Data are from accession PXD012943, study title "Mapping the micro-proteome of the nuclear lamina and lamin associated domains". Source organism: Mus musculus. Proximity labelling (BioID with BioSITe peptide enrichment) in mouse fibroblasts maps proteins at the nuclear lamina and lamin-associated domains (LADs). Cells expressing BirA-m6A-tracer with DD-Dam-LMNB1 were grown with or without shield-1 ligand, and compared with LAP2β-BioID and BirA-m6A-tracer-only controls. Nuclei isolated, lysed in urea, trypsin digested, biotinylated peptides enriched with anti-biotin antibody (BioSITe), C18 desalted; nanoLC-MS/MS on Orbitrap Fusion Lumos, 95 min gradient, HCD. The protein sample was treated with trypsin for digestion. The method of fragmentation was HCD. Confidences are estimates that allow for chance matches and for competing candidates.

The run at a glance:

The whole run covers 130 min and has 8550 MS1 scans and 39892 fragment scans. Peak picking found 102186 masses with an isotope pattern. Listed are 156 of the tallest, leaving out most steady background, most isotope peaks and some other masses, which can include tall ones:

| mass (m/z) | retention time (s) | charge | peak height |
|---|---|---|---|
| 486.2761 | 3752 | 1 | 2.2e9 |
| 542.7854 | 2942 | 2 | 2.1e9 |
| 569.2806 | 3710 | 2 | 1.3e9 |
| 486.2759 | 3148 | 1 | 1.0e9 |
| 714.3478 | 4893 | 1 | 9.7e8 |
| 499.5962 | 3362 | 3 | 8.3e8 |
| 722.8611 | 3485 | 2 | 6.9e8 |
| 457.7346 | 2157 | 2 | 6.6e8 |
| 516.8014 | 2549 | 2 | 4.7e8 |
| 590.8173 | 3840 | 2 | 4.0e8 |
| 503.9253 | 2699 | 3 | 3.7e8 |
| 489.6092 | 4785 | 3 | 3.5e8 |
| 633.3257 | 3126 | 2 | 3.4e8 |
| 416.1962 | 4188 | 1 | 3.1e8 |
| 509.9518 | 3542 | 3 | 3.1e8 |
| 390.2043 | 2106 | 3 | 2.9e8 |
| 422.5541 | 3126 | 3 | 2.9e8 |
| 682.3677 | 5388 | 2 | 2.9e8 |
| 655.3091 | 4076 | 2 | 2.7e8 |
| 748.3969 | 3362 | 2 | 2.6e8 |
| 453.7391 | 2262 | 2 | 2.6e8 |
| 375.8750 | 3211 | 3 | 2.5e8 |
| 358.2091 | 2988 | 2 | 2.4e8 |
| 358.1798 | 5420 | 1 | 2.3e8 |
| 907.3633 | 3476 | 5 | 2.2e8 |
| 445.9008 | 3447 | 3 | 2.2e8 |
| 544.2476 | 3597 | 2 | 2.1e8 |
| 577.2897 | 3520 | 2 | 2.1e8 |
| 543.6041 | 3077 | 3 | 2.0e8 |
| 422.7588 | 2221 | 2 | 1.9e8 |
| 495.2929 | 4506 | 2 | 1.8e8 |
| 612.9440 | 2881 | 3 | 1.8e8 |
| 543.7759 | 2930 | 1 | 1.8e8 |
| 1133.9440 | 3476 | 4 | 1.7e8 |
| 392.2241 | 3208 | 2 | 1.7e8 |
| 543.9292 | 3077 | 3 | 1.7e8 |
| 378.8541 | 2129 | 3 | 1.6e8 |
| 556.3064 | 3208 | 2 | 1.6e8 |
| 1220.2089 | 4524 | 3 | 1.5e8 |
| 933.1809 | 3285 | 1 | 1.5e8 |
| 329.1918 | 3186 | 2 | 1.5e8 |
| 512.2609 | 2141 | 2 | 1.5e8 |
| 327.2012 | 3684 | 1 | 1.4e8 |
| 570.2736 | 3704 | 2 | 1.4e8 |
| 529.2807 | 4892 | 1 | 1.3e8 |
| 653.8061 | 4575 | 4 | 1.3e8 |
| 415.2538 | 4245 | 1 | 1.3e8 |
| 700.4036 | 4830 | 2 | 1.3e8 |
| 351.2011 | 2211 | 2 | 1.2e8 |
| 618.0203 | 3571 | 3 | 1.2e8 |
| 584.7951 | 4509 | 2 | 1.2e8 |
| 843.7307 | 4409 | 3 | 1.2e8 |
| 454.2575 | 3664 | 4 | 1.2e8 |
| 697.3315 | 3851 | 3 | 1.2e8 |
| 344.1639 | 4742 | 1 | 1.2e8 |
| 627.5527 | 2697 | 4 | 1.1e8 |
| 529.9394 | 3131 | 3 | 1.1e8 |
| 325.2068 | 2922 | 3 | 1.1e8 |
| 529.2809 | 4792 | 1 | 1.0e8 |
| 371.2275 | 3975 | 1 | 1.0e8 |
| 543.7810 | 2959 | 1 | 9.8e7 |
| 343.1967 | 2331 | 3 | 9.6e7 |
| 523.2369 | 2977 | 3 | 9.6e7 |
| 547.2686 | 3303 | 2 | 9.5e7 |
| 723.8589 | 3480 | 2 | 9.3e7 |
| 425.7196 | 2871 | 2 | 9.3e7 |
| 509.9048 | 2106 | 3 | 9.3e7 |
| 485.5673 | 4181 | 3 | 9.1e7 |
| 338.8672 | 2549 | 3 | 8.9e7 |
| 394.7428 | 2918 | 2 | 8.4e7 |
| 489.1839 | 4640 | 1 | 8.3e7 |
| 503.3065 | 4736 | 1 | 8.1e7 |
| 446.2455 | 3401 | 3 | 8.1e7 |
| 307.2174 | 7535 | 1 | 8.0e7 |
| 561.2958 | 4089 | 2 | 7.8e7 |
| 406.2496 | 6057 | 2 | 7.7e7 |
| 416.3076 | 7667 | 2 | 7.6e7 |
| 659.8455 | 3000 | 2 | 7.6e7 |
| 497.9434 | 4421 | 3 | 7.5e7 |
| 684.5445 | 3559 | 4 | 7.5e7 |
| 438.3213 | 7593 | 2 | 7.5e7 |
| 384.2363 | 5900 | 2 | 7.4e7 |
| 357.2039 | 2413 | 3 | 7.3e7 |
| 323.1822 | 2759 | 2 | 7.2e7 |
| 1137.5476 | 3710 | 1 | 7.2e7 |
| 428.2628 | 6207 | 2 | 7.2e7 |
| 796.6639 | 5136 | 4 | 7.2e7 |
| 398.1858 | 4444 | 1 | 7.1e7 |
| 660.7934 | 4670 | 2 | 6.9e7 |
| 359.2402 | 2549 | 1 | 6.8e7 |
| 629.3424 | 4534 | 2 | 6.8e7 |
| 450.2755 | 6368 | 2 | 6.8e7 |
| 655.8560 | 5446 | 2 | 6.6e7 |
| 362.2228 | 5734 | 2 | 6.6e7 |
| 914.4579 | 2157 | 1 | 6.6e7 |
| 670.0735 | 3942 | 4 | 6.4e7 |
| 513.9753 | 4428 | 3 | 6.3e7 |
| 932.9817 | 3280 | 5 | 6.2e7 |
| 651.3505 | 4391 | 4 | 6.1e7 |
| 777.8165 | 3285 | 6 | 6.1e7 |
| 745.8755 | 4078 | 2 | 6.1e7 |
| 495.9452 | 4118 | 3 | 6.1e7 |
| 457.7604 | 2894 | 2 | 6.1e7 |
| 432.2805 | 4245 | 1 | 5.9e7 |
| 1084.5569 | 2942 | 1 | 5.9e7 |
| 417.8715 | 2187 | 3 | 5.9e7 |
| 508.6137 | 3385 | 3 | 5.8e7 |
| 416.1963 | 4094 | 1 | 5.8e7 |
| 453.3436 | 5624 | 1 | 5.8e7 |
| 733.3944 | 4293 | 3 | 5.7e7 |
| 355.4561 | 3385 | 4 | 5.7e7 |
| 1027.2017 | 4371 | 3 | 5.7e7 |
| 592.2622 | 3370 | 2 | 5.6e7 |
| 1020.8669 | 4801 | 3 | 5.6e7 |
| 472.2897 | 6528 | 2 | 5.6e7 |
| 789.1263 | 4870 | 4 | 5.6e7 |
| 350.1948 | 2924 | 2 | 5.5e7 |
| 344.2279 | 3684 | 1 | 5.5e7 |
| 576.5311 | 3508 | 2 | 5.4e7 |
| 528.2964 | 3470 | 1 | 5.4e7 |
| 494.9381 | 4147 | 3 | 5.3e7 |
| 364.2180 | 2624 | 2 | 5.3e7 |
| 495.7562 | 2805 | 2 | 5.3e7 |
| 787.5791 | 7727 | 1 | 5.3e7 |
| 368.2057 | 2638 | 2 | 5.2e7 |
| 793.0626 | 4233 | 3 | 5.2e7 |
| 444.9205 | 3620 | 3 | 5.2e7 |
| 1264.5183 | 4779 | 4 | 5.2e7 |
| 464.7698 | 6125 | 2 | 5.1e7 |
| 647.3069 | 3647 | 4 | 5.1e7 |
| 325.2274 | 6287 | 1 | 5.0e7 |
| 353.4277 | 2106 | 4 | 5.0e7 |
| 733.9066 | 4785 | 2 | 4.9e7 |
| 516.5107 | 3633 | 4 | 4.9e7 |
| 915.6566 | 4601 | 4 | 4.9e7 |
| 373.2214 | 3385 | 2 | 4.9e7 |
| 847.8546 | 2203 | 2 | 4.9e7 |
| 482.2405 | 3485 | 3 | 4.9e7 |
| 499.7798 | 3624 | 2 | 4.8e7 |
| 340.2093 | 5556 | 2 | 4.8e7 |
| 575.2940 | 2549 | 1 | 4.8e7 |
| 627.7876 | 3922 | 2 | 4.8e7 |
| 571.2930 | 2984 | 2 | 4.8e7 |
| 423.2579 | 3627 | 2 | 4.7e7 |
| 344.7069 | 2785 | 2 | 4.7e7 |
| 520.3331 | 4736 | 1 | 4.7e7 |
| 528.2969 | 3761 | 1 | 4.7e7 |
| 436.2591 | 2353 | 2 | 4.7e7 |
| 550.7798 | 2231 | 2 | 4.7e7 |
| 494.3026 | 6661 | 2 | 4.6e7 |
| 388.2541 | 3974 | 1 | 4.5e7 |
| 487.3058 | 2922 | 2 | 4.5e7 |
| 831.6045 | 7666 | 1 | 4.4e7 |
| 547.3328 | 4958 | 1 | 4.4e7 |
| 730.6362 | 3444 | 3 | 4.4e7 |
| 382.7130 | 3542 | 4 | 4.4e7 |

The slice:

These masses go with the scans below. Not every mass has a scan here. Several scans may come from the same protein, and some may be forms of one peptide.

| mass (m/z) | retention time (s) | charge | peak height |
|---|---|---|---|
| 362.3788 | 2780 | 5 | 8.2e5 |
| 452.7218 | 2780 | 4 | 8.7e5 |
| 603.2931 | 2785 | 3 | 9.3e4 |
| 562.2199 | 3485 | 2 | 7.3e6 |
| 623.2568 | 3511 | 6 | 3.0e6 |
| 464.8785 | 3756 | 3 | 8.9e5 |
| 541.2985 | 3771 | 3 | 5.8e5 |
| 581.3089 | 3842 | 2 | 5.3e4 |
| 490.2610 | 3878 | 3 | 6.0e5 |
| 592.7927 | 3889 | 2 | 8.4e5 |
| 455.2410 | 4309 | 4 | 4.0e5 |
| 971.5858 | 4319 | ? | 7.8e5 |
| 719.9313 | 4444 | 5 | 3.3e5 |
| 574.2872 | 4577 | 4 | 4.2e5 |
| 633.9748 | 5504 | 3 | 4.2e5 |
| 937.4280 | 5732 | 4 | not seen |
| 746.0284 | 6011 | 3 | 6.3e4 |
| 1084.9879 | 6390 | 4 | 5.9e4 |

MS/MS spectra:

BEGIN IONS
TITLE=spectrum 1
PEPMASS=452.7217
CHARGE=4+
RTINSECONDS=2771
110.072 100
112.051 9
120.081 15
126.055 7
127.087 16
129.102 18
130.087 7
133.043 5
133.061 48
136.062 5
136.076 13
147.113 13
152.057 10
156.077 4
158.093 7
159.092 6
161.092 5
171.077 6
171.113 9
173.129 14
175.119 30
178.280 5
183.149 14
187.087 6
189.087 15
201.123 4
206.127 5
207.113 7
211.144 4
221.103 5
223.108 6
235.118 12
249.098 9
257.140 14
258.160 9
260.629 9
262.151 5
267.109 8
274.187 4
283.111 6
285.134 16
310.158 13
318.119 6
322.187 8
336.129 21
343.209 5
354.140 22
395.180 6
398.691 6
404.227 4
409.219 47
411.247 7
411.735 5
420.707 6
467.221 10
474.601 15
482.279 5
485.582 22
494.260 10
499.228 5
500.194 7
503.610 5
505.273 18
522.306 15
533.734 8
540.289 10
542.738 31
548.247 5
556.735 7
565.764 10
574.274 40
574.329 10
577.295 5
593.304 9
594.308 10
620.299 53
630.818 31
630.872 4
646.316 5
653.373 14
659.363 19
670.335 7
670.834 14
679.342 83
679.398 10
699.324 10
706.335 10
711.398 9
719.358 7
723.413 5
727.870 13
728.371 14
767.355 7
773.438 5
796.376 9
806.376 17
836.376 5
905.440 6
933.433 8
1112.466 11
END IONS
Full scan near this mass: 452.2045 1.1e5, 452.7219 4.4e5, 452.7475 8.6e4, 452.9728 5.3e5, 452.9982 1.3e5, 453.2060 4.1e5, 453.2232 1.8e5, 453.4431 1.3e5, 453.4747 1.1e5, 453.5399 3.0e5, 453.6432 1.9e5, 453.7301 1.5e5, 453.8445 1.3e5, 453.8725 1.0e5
What each peak is:
- y1 +R, 175.119
- y2 +F, 322.187
- y3 +S, 409.219
- y4 +L, 522.306
- y5 +H, 659.363
- y8++ +GRD, 494.260
- y9++ +C(cam), 574.274
- y10++ +L, 630.818
- y11++ +P, 679.342
- y12++ +P, 727.870
- y12+++, 485.582
- b3 +SEH, 354.140
- b5 +PP, 548.247
- b12+++, 467.221
- y1-NH3, 158.093
- y4-NH3, 505.273
- y9-NH3++, 565.764
- y11-H2O++, 670.335
- y11-NH3++, 670.834
- y12-NH3++, 719.358
- b3-H2O, 336.129
- a2, 189.087
- LS-CO internal, 173.129
- PL-CO internal, 183.149
- LS internal, 201.123
- PL internal, 211.144
- HP internal, 235.118
- EH-H2O internal, 249.098
- EH internal, 267.109
- PLC(cam)GRD internal, 699.324
- Imm-H, 110.072
- Imm-F, 120.081
- Imm-C(cam), 133.043
- y12++ 13C, 728.371
Putative IDs: {"SEHPPLC(cam)GRDHLSFR": "firm, 99%"}

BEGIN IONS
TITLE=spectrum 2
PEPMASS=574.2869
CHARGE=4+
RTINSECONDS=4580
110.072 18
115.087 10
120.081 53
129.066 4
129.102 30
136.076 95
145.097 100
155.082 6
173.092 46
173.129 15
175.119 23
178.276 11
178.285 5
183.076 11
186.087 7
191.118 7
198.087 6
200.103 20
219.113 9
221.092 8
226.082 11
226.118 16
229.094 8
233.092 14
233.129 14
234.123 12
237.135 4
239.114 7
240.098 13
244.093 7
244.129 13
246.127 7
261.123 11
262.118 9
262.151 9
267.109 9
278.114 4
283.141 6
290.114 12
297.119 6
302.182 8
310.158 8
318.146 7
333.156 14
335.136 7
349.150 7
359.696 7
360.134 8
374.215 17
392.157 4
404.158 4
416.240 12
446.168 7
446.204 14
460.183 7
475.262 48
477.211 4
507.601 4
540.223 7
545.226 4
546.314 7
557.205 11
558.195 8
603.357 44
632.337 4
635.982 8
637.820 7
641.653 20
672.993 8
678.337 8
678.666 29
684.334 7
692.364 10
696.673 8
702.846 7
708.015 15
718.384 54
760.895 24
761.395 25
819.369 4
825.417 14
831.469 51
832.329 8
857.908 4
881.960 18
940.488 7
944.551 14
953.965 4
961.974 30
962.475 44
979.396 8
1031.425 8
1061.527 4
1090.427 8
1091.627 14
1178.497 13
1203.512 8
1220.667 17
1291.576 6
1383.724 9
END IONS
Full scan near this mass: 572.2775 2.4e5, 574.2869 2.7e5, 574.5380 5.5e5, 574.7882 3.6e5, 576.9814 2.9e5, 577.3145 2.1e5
What each peak is:
- y1 +R, 175.119
- y3 +AQ, 374.215
- y4 +T, 475.262
- y5 +K, 603.357
- y5++, 302.182
- y6 +D, 718.384
- y6++, 359.696
- y7 +L, 831.469
- y7++, 416.240
- y8 +L, 944.551
- y9 +F, 1091.627
- y9++, 546.314
- y10 +E, 1220.667
- y11 +Y, 1383.724
- y11++, 692.364
- y12++ +H, 760.895
- y12+++, 507.601
- y13++ +E, 825.417
- y14++ +L, 881.960
- y15++ +C(cam), 961.974
- y15+++, 641.653
- y16+++ +Q, 684.334
- y17++ +A, 1061.527
- y17+++, 708.015
- b2 +TA, 173.092
- b3 +A, 244.129
- b10, 1203.512
- b2-H2O, 155.082
- b3-H2O, 226.118
- a2, 145.097
- AQ internal, 200.103
- EH-CO internal, 239.114
- EH internal, 267.109
- AQC(cam) internal, 360.134
- C(cam)LEH internal, 540.223
- Imm-H, 110.072
- Imm-F, 120.081
- Imm-Y, 136.076
- y12++ 13C, 761.395
- y15++ 13C, 962.475
Putative IDs: {"TAAQC(cam)LEHYEFLLDKTAQR": "firm, 99%"}

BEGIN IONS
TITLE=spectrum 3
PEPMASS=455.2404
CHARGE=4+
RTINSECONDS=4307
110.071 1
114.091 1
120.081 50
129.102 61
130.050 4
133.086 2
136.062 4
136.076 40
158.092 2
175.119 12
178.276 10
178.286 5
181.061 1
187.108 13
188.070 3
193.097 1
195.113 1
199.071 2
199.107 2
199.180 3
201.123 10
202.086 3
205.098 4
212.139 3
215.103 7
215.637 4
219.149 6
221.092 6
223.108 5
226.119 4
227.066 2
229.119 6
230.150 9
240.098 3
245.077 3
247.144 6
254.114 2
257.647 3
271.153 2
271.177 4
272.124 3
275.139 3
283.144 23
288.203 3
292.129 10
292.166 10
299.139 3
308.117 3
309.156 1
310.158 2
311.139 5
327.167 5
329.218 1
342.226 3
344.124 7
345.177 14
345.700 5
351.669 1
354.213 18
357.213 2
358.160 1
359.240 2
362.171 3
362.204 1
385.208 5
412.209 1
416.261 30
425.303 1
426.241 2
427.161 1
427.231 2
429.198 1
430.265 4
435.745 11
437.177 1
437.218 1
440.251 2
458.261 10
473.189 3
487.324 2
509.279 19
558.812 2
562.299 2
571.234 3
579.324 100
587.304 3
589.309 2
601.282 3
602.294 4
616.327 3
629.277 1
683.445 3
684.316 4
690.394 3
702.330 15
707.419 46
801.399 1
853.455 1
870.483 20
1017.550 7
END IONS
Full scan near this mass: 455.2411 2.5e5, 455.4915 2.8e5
What each peak is:
- y1 +R, 175.119
- y2 +I, 288.203
- y3 +A, 359.240
- y4 +G, 416.261
- y5 +Y, 579.324
- y6 +K, 707.419
- y6++, 354.213
- y7 +Y, 870.483
- y7++, 435.745
- y8 +F, 1017.550
- y8++, 509.279
- y9++ +V, 558.812
- y10++ +D, 616.327
- b2 +TK, 230.150
- b3 +D, 345.177
- b4 +I, 458.261
- b5 +E, 587.304
- b6 +D, 702.330
- b6++, 351.669
- b7 +V, 801.399
- y1-NH3, 158.092
- y2-NH3, 271.177
- y5-NH3, 562.299
- y6-NH3, 690.394
- y6-NH3++, 345.700
- y7-NH3, 853.455
- y7-NH3++, 427.231
- b2-H2O, 212.139
- b3-H2O, 327.167
- b4-H2O, 440.251
- b6-H2O, 684.316
- a4, 430.265
- DV-CO internal, 187.108
- YG-CO internal, 193.097
- DI-CO internal, 201.123
- DV internal, 215.103
- VF-CO internal, 219.149
- YG internal, 221.092
- ED-H2O internal, 227.066
- DI internal, 229.119
- ED internal, 245.077
- VF internal, 247.144
- FY-CO internal, 283.144
- YGA internal, 292.129
- YK internal, 292.166
- FY internal, 311.139
- KDI internal, 357.213
- DIE internal, 358.160
- DVF internal, 362.171
- DIED internal, 473.189
- FYKY internal, 602.294
- Imm-F, 120.081
- Imm-Y, 136.076
Putative IDs: {"TKDIEDVFYKYGAIR": "firm, 98%"}

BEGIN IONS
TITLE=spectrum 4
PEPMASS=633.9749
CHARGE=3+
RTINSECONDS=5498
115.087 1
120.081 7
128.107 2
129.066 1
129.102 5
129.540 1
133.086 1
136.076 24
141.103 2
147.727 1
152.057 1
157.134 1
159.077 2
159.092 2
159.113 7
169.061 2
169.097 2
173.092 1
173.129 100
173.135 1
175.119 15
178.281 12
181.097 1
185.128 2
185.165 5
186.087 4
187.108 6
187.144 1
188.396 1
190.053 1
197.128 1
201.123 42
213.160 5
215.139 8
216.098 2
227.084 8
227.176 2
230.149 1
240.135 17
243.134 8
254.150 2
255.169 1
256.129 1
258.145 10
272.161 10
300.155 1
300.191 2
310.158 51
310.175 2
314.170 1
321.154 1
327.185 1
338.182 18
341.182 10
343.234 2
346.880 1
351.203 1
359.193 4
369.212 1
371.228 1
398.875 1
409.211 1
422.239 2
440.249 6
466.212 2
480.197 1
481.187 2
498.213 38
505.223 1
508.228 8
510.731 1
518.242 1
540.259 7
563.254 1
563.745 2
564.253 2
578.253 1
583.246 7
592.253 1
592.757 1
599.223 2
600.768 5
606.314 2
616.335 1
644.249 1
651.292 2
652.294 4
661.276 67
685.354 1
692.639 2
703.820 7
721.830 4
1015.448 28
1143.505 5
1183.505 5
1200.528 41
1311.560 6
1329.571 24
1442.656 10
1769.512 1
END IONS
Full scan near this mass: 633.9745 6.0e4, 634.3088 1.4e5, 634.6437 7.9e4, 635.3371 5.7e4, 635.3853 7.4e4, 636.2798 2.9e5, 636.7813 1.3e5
What each peak is:
- y1 +R, 175.119
- y2 +Y, 338.182
- y3 +C(cam), 498.213
- y4 +Y, 661.276
- y5 +K(bio), 1015.448
- y5++, 508.228
- y6 +Q, 1143.505
- y7 +G, 1200.528
- y7++, 600.768
- y8 +E, 1329.571
- y9 +L, 1442.656
- y9++, 721.830
- b2 +SL, 201.123
- b3 +A, 272.161
- b4 +S, 359.193
- y2-NH3, 321.154
- y3-NH3, 481.187
- y4-NH3, 644.249
- y6-NH3++, 563.745
- y7-NH3, 1183.505
- y7-NH3++, 592.253
- y8-H2O, 1311.560
- b3-H2O, 254.150
- b4-H2O, 341.182
- b5-H2O, 440.249
- a2, 173.129
- LA-CO internal, 157.134
- AS internal, 159.077
- SV-CO internal, 159.113
- SV-H2O internal, 169.097
- LA internal, 185.128
- VL-CO internal, 185.165
- GQ internal, 186.087
- SV internal, 187.108
- VL internal, 213.160
- LE-CO internal, 215.139
- ASV-H2O internal, 240.135
- LE internal, 243.134
- ASV internal, 258.145
- LEG internal, 300.155
- SVL internal, 300.191
- LASV internal, 371.228
- K(bio)Y internal, 518.242
- GQK(bio) internal, 540.259
- Imm-Y, 136.076
- y7-NH3++ 13C, 592.757
Putative IDs: {"SLASVLEGQK(bio)YC(cam)YR": "good, 90%"}

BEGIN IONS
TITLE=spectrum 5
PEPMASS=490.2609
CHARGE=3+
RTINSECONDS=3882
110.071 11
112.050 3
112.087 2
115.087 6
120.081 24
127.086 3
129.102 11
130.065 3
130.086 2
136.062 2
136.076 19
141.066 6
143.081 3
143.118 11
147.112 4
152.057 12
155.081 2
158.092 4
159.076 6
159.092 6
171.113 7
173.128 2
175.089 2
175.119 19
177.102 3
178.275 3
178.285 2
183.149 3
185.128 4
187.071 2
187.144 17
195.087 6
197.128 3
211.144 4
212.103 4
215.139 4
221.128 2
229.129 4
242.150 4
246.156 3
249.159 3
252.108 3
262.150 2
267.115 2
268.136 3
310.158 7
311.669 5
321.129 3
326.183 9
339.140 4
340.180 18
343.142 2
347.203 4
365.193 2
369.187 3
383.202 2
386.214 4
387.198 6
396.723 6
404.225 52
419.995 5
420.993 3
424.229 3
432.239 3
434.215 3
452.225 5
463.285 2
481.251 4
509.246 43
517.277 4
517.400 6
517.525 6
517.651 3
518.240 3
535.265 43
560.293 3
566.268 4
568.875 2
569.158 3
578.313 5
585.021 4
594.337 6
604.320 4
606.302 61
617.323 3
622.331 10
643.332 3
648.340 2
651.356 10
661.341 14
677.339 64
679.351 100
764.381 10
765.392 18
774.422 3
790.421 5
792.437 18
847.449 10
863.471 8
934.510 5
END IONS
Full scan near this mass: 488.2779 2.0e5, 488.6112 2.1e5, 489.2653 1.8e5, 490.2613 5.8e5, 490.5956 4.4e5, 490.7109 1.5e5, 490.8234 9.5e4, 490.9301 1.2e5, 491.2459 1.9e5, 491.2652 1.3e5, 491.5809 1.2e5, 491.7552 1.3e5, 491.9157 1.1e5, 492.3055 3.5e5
What each peak is:
- y1 +R, 175.119
- y2 +A, 246.156
- y3 +T, 347.203
- y4 +G, 404.225
- y5 +M, 535.265
- y5++, 268.136
- y6 +A, 606.302
- y7 +A, 677.339
- y8 +L, 790.421
- y9 +G, 847.449
- y9++, 424.229
- b2 +HG, 195.087
- b3 +G, 252.108
- b4 +S, 339.140
- b5 +L, 452.225
- b6 +G, 509.246
- b7 +L, 622.331
- b7++, 311.669
- b8 +G, 679.351
- b8++, 340.180
- b9 +L, 792.437
- b9++, 396.723
- b10 +A, 863.471
- b10++, 432.239
- b11 +A, 934.510
- y1-NH3, 158.092
- y2-NH3, 229.129
- y4-H2O, 386.214
- y4-NH3, 387.198
- y5-NH3, 518.240
- b4-H2O, 321.129
- b5-H2O, 434.215
- b7-H2O, 604.320
- b8-H2O, 661.341
- b9-H2O, 774.422
- a6, 481.251
- a7, 594.337
- a8, 651.356
- AA-CO internal, 115.087
- GT-H2O internal, 141.066
- AA internal, 143.081
- LG-CO internal, 143.118
- GT internal, 159.076
- LG internal, 171.113
- LA internal, 185.128
- GLA internal, 242.150
- Imm-H, 110.071
- Imm-R-NH3, 112.087
Putative IDs: {"HGGSLGLGLAAMGTAR": "firm, 99%"}

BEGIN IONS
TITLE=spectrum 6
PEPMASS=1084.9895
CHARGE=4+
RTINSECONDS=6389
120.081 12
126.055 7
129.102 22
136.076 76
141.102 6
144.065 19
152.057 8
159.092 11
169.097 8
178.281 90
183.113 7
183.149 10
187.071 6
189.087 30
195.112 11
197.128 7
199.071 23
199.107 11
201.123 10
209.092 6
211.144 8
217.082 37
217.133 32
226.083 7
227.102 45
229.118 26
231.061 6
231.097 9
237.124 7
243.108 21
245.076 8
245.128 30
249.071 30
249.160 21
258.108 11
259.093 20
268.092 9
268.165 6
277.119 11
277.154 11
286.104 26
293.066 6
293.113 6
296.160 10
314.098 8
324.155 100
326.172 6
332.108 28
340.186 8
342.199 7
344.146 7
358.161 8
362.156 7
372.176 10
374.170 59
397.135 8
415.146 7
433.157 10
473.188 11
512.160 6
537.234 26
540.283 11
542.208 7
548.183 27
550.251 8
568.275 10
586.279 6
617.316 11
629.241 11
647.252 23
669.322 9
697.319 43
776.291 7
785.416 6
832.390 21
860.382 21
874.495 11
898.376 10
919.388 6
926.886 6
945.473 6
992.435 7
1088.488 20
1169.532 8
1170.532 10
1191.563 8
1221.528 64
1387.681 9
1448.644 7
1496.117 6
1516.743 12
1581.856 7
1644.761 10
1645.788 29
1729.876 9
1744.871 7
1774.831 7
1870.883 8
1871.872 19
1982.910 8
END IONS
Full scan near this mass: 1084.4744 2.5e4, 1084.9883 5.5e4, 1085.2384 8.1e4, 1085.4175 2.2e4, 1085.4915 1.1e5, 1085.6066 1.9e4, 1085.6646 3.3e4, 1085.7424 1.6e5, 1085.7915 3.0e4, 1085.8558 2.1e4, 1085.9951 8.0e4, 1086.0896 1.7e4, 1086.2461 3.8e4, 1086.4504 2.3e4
What each peak is:
- y2 +DD, 249.071
- y3 +I, 362.156
- y7, 898.376
- y10 +PPE, 1221.528
- b2 +DT, 217.082
- b4 +SE, 433.157
- b5 +D, 548.183
- b6 +V, 647.252
- b7 +E, 776.291
- y2-H2O, 231.061
- y3-H2O, 344.146
- b2-H2O, 199.071
- b3-H2O, 286.104
- b4-H2O, 415.146
- b6-H2O, 629.241
- a2, 189.087
- PVA internal, 268.165
- SED-H2O internal, 314.098
- PEP internal, 324.155
- VEP internal, 326.172
- SED internal, 332.108
- ELV internal, 342.199
- VEE internal, 358.161
- EEL internal, 372.176
- EPF internal, 374.170
- EDVE internal, 473.188
- PFEY internal, 537.234
- PEPPE internal, 550.251
- PPEPF internal, 568.275
- PPEPFE internal, 697.319
- Imm-F, 120.081
- Imm-Y, 136.076
Putative IDs: {"DTSEDVEELVEPVAAHGPKIEEEEQEPEPPEPFEYIDD": "tentative, 60%", "none of these": "tentative, 40%"}

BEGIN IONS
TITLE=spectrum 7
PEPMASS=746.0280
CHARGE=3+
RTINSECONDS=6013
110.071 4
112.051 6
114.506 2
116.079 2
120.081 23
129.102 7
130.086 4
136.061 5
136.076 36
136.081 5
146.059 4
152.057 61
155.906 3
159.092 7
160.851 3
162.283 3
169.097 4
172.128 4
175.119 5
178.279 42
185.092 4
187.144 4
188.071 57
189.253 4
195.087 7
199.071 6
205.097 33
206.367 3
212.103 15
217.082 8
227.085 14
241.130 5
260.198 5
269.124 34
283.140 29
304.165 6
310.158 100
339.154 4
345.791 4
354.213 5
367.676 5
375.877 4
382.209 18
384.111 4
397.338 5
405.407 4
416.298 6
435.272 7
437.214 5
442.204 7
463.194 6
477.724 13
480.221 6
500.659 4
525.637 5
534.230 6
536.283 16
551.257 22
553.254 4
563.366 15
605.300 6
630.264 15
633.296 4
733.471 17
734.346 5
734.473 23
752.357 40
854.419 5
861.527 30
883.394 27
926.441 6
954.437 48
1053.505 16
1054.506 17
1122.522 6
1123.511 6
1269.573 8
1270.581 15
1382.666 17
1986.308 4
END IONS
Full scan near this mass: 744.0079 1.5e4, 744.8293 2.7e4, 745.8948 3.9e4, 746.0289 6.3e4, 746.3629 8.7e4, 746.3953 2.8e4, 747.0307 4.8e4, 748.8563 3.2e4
What each peak is:
- y1 +W, 205.097
- y2 +V, 304.165
- y8, 854.419
- b2 +HG, 195.087
- b4 +LE, 437.214
- b5 +V, 536.283
- b7 +SE, 752.357
- b8 +M, 883.394
- b8++, 442.204
- b9 +A, 954.437
- b9++, 477.724
- b10 +V, 1053.505
- b12 +SE, 1269.573
- b13 +L, 1382.666
- b6-H2O, 605.300
- b7-H2O, 734.346
- b7-H2O++, 367.676
- b11-H2O, 1122.522
- a9, 926.441
- PGN internal, 269.124
- PNA internal, 283.140
- LPGN internal, 382.209
- PGNPN internal, 480.221
- PGNPNA internal, 551.257
- Imm-H, 110.071
- Imm-W, 159.092
- b10 13C, 1054.506
Putative IDs: {"HGLEVSEMAVSELPGNPNAVW": "firm, 99%"}

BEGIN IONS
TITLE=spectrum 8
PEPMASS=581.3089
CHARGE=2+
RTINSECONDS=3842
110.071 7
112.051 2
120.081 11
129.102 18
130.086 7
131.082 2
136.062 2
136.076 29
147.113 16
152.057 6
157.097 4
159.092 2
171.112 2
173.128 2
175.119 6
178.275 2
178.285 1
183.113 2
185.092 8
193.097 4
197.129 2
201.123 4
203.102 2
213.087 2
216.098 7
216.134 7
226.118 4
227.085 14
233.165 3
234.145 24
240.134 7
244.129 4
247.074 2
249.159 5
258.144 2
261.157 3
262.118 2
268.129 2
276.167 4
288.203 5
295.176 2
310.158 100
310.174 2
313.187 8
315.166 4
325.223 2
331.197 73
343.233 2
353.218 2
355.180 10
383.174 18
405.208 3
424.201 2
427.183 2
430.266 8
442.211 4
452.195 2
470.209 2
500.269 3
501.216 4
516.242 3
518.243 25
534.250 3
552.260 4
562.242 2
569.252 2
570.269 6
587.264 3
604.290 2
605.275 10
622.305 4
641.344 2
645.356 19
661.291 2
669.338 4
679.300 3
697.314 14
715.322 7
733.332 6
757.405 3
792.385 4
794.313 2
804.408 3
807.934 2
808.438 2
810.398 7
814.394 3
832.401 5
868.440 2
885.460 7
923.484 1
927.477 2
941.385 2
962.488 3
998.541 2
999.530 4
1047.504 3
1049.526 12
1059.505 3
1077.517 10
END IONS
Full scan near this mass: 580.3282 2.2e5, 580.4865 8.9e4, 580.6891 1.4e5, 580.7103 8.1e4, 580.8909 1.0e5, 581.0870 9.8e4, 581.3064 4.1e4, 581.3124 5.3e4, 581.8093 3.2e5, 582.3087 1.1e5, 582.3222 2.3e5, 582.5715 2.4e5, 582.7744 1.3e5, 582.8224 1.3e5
What each peak is:
- y1 +R, 175.119
- y2 +L, 288.203
- y4 +K(bio)D, 757.405
- y5 +Q, 885.460
- y6 +I, 998.541
- b3 +YIQ, 405.208
- y5-NH3, 868.440
- a2, 249.159
- Imm-Y, 136.076
Putative IDs: {"YIQK(bio)DLR": "tentative, 40%", "none of these": "tentative, 60%"}

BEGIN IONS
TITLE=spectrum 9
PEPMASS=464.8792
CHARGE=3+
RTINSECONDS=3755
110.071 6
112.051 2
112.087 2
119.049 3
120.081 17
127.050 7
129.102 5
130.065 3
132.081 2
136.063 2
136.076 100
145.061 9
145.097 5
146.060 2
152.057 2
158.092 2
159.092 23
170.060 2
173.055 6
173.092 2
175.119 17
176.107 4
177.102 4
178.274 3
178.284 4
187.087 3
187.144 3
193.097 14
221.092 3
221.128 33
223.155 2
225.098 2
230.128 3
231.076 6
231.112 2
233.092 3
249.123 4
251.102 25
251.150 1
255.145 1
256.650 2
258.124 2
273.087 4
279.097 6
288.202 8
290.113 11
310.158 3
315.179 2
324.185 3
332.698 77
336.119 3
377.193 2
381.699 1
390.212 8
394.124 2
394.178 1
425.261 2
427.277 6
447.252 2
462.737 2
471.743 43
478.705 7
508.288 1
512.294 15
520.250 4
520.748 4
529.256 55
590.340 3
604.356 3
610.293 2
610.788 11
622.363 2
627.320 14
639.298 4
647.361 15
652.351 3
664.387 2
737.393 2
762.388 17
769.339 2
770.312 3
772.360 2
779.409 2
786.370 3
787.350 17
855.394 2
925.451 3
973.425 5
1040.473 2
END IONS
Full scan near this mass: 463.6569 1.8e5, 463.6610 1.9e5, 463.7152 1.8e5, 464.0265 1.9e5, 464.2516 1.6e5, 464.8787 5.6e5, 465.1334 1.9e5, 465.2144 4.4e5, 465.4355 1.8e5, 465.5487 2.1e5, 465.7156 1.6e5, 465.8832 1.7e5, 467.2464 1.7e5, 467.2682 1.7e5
What each peak is:
- y1 +R, 175.119
- y2 +L, 288.202
- y5 +GYR, 664.387
- y5++, 332.698
- y6 +D, 779.409
- y6++, 390.212
- y7++ +Y, 471.743
- y8++ +D, 529.256
- y9++ +Y, 610.788
- y10++ +G, 639.298
- b2 +DG, 173.055
- b3 +Y, 336.119
- y1-NH3, 158.092
- y3-NH3, 427.277
- y4-NH3, 590.340
- y5-NH3, 647.361
- y5-NH3++, 324.185
- y6-NH3, 762.388
- y6-NH3++, 381.699
- y7-NH3, 925.451
- y7-H2O++, 462.737
- y8-NH3, 1040.473
- y8-H2O++, 520.250
- y8-NH3++, 520.748
- a2, 145.061
- GY-CO internal, 193.097
- GY internal, 221.092
- YD-CO internal, 251.102
- YD internal, 279.097
- GYR internal, 377.193
- DYD internal, 394.124
- Imm-R-NH3, 112.087
- Imm-Y, 136.076
Putative IDs: {"DGYDYDGYRLR": "firm, 99%"}

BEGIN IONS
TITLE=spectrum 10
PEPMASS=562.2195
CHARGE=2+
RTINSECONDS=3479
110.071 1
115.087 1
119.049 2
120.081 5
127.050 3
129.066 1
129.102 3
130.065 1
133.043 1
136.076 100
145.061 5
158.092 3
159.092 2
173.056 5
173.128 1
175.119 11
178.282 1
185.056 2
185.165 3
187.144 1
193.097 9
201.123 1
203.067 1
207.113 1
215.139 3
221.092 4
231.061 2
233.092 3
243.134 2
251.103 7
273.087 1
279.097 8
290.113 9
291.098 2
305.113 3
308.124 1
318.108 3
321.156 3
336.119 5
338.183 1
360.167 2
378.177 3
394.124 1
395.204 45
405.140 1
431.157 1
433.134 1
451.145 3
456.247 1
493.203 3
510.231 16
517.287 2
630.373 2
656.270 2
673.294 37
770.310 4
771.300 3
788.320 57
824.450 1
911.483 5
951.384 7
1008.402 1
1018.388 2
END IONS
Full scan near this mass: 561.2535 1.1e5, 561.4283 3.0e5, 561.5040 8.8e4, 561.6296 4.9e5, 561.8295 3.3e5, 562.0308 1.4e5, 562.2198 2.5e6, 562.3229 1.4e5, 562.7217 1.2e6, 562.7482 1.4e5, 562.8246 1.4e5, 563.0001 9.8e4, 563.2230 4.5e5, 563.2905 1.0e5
Relative to scan 9, the neutral mass is about 269.19 Da lighter. Shared peaks include that scan's b2, b3 and y1. Shifted by that mass: that scan's y5 to 395.204 (y3 here), y6 to 510.231 (y4 here).
What each peak is:
- y1 +R, 175.119
- y2 +Y, 338.183
- y3 +G, 395.204
- y4 +D, 510.231
- y5 +Y, 673.294
- y6 +D, 788.320
- y7 +Y, 951.384
- y8 +G, 1008.402
- b2 +DG, 173.056
- b3 +Y, 336.119
- b4 +D, 451.145
- y1-NH3, 158.092
- y2-NH3, 321.156
- y3-NH3, 378.177
- y4-NH3, 493.203
- y5-NH3, 656.270
- y6-H2O, 770.310
- y6-NH3, 771.300
- b3-H2O, 318.108
- b4-H2O, 433.134
- a2, 145.061
- a3, 308.124
- GY-CO internal, 193.097
- GY internal, 221.092
- YD-CO internal, 251.103
- YD internal, 279.097
- DYD internal, 394.124
- Imm-Y, 136.076
Putative IDs: {"DGYDYDGYR": "firm, 99%"}

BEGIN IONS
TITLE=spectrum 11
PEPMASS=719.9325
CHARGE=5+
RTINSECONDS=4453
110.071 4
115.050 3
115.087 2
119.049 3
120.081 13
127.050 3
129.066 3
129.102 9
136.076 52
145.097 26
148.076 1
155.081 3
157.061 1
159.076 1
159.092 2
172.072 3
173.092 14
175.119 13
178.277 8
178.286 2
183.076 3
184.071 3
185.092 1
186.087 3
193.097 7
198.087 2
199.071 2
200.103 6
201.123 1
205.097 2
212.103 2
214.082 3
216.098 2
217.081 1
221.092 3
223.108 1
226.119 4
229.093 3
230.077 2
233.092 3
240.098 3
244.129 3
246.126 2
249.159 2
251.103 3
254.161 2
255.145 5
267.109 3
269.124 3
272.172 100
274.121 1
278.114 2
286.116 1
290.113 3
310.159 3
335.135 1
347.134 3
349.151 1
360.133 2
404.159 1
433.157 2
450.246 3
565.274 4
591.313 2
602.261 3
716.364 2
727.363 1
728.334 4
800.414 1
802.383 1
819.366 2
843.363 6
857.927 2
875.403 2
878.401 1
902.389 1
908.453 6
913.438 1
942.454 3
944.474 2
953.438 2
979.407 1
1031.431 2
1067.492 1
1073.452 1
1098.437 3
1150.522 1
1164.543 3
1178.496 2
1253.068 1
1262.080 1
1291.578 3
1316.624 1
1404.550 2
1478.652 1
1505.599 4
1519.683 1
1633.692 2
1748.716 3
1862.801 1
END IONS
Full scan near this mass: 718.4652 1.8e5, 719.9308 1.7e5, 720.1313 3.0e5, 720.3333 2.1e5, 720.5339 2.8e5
Compared with scan 2, this peptide measures about 1301.51 Da heavier. The peaks in common include that scan's b2, b3 and y1.
What each peak is:
- y1 +R, 175.119
- y2 +P, 272.172
- b2 +TA, 173.092
- b3 +A, 244.129
- b10++, 602.261
- y2-H2O, 254.161
- y2-NH3, 255.145
- y21-NH3++, 1253.068
- b2-H2O, 155.081
- b3-H2O, 226.119
- a2, 145.097
- TD-H2O internal, 199.071
- AQ internal, 200.103
- TD internal, 217.081
- DN internal, 230.077
- C(cam)L-CO internal, 246.126
- EH internal, 267.109
- C(cam)L internal, 274.121
- AQC(cam) internal, 360.133
- TTDD internal, 433.157
- Imm-H, 110.071
- Imm-F, 120.081
- Imm-Y, 136.076
Putative IDs: {"TAAQC(cam)LEHYEFLLDKTAQRDNEEETTDDPR": "tentative, 60%", "none of these": "tentative, 40%"}

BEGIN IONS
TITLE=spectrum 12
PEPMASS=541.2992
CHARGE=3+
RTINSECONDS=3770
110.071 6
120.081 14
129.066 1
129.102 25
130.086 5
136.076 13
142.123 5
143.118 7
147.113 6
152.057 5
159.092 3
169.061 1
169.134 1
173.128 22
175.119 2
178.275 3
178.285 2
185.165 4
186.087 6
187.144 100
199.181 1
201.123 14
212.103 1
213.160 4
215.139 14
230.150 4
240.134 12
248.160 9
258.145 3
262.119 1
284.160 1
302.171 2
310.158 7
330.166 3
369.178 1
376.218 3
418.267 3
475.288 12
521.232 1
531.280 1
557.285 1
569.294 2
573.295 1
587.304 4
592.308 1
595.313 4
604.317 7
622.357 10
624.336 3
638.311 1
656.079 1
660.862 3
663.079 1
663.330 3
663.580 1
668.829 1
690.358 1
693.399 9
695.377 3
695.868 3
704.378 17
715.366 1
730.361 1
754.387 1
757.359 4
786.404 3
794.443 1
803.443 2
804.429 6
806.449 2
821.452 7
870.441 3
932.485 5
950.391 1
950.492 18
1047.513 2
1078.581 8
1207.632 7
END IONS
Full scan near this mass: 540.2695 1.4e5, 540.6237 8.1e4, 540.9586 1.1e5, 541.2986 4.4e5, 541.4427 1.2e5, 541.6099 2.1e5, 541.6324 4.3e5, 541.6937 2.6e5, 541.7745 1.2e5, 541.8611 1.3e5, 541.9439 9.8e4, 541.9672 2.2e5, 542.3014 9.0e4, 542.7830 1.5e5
What each peak is:
- y1 +K, 147.113
- y2 +T, 248.160
- y4 +GL, 418.267
- y5 +G, 475.288
- y6 +F, 622.357
- y7 +A, 693.399
- y8 +Q, 821.452
- y9 +E, 950.492
- y10 +K, 1078.581
- y11 +E, 1207.632
- y11++, 604.317
- y12++ +L, 660.862
- y13++ +S, 704.378
- b2 +TI, 215.139
- b3 +S, 302.171
- y1-H2O, 129.102
- y1-NH3, 130.086
- y2-H2O, 230.150
- y4-NH3++, 201.123
- y8-H2O, 803.443
- y8-NH3, 804.429
- y9-H2O, 932.485
- y10-NH3++, 531.280
- y11-H2O++, 595.313
- y13-H2O++, 695.377
- y13-NH3++, 695.868
- b3-H2O, 284.160
- a2, 187.144
- EK-H2O internal, 240.134
- EK internal, 258.145
- FGG internal, 262.119
- SLE internal, 330.166
- Imm-F, 120.081
Putative IDs: {"TISLEKEQAFGGLTK": "firm, 99%"}

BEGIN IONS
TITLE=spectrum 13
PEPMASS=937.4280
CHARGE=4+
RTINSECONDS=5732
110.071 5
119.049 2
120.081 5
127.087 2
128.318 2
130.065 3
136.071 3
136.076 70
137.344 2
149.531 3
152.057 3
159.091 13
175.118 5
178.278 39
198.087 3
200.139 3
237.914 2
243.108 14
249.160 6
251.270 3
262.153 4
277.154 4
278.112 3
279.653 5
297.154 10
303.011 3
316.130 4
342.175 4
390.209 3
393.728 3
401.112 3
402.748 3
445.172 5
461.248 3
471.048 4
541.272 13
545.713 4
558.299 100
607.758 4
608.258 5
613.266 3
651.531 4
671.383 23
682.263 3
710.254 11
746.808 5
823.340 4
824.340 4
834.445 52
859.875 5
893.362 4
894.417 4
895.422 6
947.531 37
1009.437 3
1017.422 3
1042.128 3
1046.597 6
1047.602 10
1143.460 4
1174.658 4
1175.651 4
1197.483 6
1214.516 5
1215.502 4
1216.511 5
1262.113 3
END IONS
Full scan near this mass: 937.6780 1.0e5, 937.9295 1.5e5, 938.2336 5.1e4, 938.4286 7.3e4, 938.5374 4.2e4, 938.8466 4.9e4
What each peak is:
- y1 +R, 175.118
- y2 +S, 262.153
- y3 +Q, 390.209
- y4 +A, 461.248
- y5 +P, 558.299
- y5++, 279.653
- y6 +L, 671.383
- y7 +Y, 834.445
- y8 +L, 947.531
- y9 +V, 1046.597
- y10 +Q, 1174.658
- b12, 1214.516
- b12++, 607.758
- b16++, 859.875
- y5-NH3, 541.272
- b7-NH3, 710.254
- b8-NH3, 823.340
- b12-NH3, 1197.483
- NQ internal, 243.108
- LY-CO internal, 249.160
- LY internal, 277.154
- YN internal, 278.112
- PAQ internal, 297.154
- WE internal, 316.130
- NQV internal, 342.175
- WEE internal, 445.172
- Imm-H, 110.071
- Imm-Y, 136.076
- Imm-W, 159.091
- b12++ 13C, 608.258
- y10 13C, 1175.651
Putative IDs: {"QGMSHGELSSEAYNQVWEEC(cam)YSQVLYLPAQSR": "good, 90%"}

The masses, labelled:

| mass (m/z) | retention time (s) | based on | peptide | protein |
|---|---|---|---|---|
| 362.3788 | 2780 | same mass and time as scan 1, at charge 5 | SEHPPLC(cam)GRDHLSFR | Sf3b3 |
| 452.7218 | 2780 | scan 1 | SEHPPLC(cam)GRDHLSFR | Sf3b3 |
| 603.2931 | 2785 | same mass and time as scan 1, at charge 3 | SEHPPLC(cam)GRDHLSFR | Sf3b3 |
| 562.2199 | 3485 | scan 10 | DGYDYDGYR | Srsf1 |
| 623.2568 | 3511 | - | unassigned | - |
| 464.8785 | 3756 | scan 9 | DGYDYDGYRLR | Srsf1 |
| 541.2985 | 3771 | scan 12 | TISLEKEQAFGGLTK | Rexo4 |
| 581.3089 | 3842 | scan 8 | YIQK(bio)DLR (only a guess) | Glyr1, if the peptide is right |
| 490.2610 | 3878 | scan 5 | HGGSLGLGLAAMGTAR | Psmd1 |
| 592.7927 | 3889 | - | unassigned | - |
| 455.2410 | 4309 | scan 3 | TKDIEDVFYKYGAIR | Srsf1 |
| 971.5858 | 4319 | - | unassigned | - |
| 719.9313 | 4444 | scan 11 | TAAQC(cam)LEHYEFLLDKTAQRDNEEETTDDPR (uncertain) | Cdc5l, if the peptide is right |
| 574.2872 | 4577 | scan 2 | TAAQC(cam)LEHYEFLLDKTAQR | Cdc5l |
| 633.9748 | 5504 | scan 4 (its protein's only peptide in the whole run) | SLASVLEGQK(bio)YC(cam)YR | Kdm6b (rests on one peptide) |
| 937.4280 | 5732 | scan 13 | QGMSHGELSSEAYNQVWEEC(cam)YSQVLYLPAQSR | Cdc5l |
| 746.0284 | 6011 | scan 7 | HGLEVSEMAVSELPGNPNAVW | Sf3b3 |
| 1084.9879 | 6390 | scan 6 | DTSEDVEELVEPVAAHGPKIEEEEQEPEPPEPFEYIDD (uncertain) | Psmd1, if the peptide is right |

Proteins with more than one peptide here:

- Scans 1 and 7: 2 peptides of Splicing factor 3B subunit 3 (Sf3b3, Q921M3). These scans cover residues 440-460 and 1150-1164 of its 1217 residues.
- Scans 2 and 13: 2 peptides of Cell division cycle 5-like protein (Cdc5l, Q6A068). These scans cover residues 92-110 and 645-676 of its 802 residues. Scan 11 may belong here too.
- Scans 3, 9 and 10: 3 peptides of Serine/arginine-rich splicing factor 1 (Srsf1, Q6PDM2). These scans cover residues 29-43 and 75-85 of its 248 residues.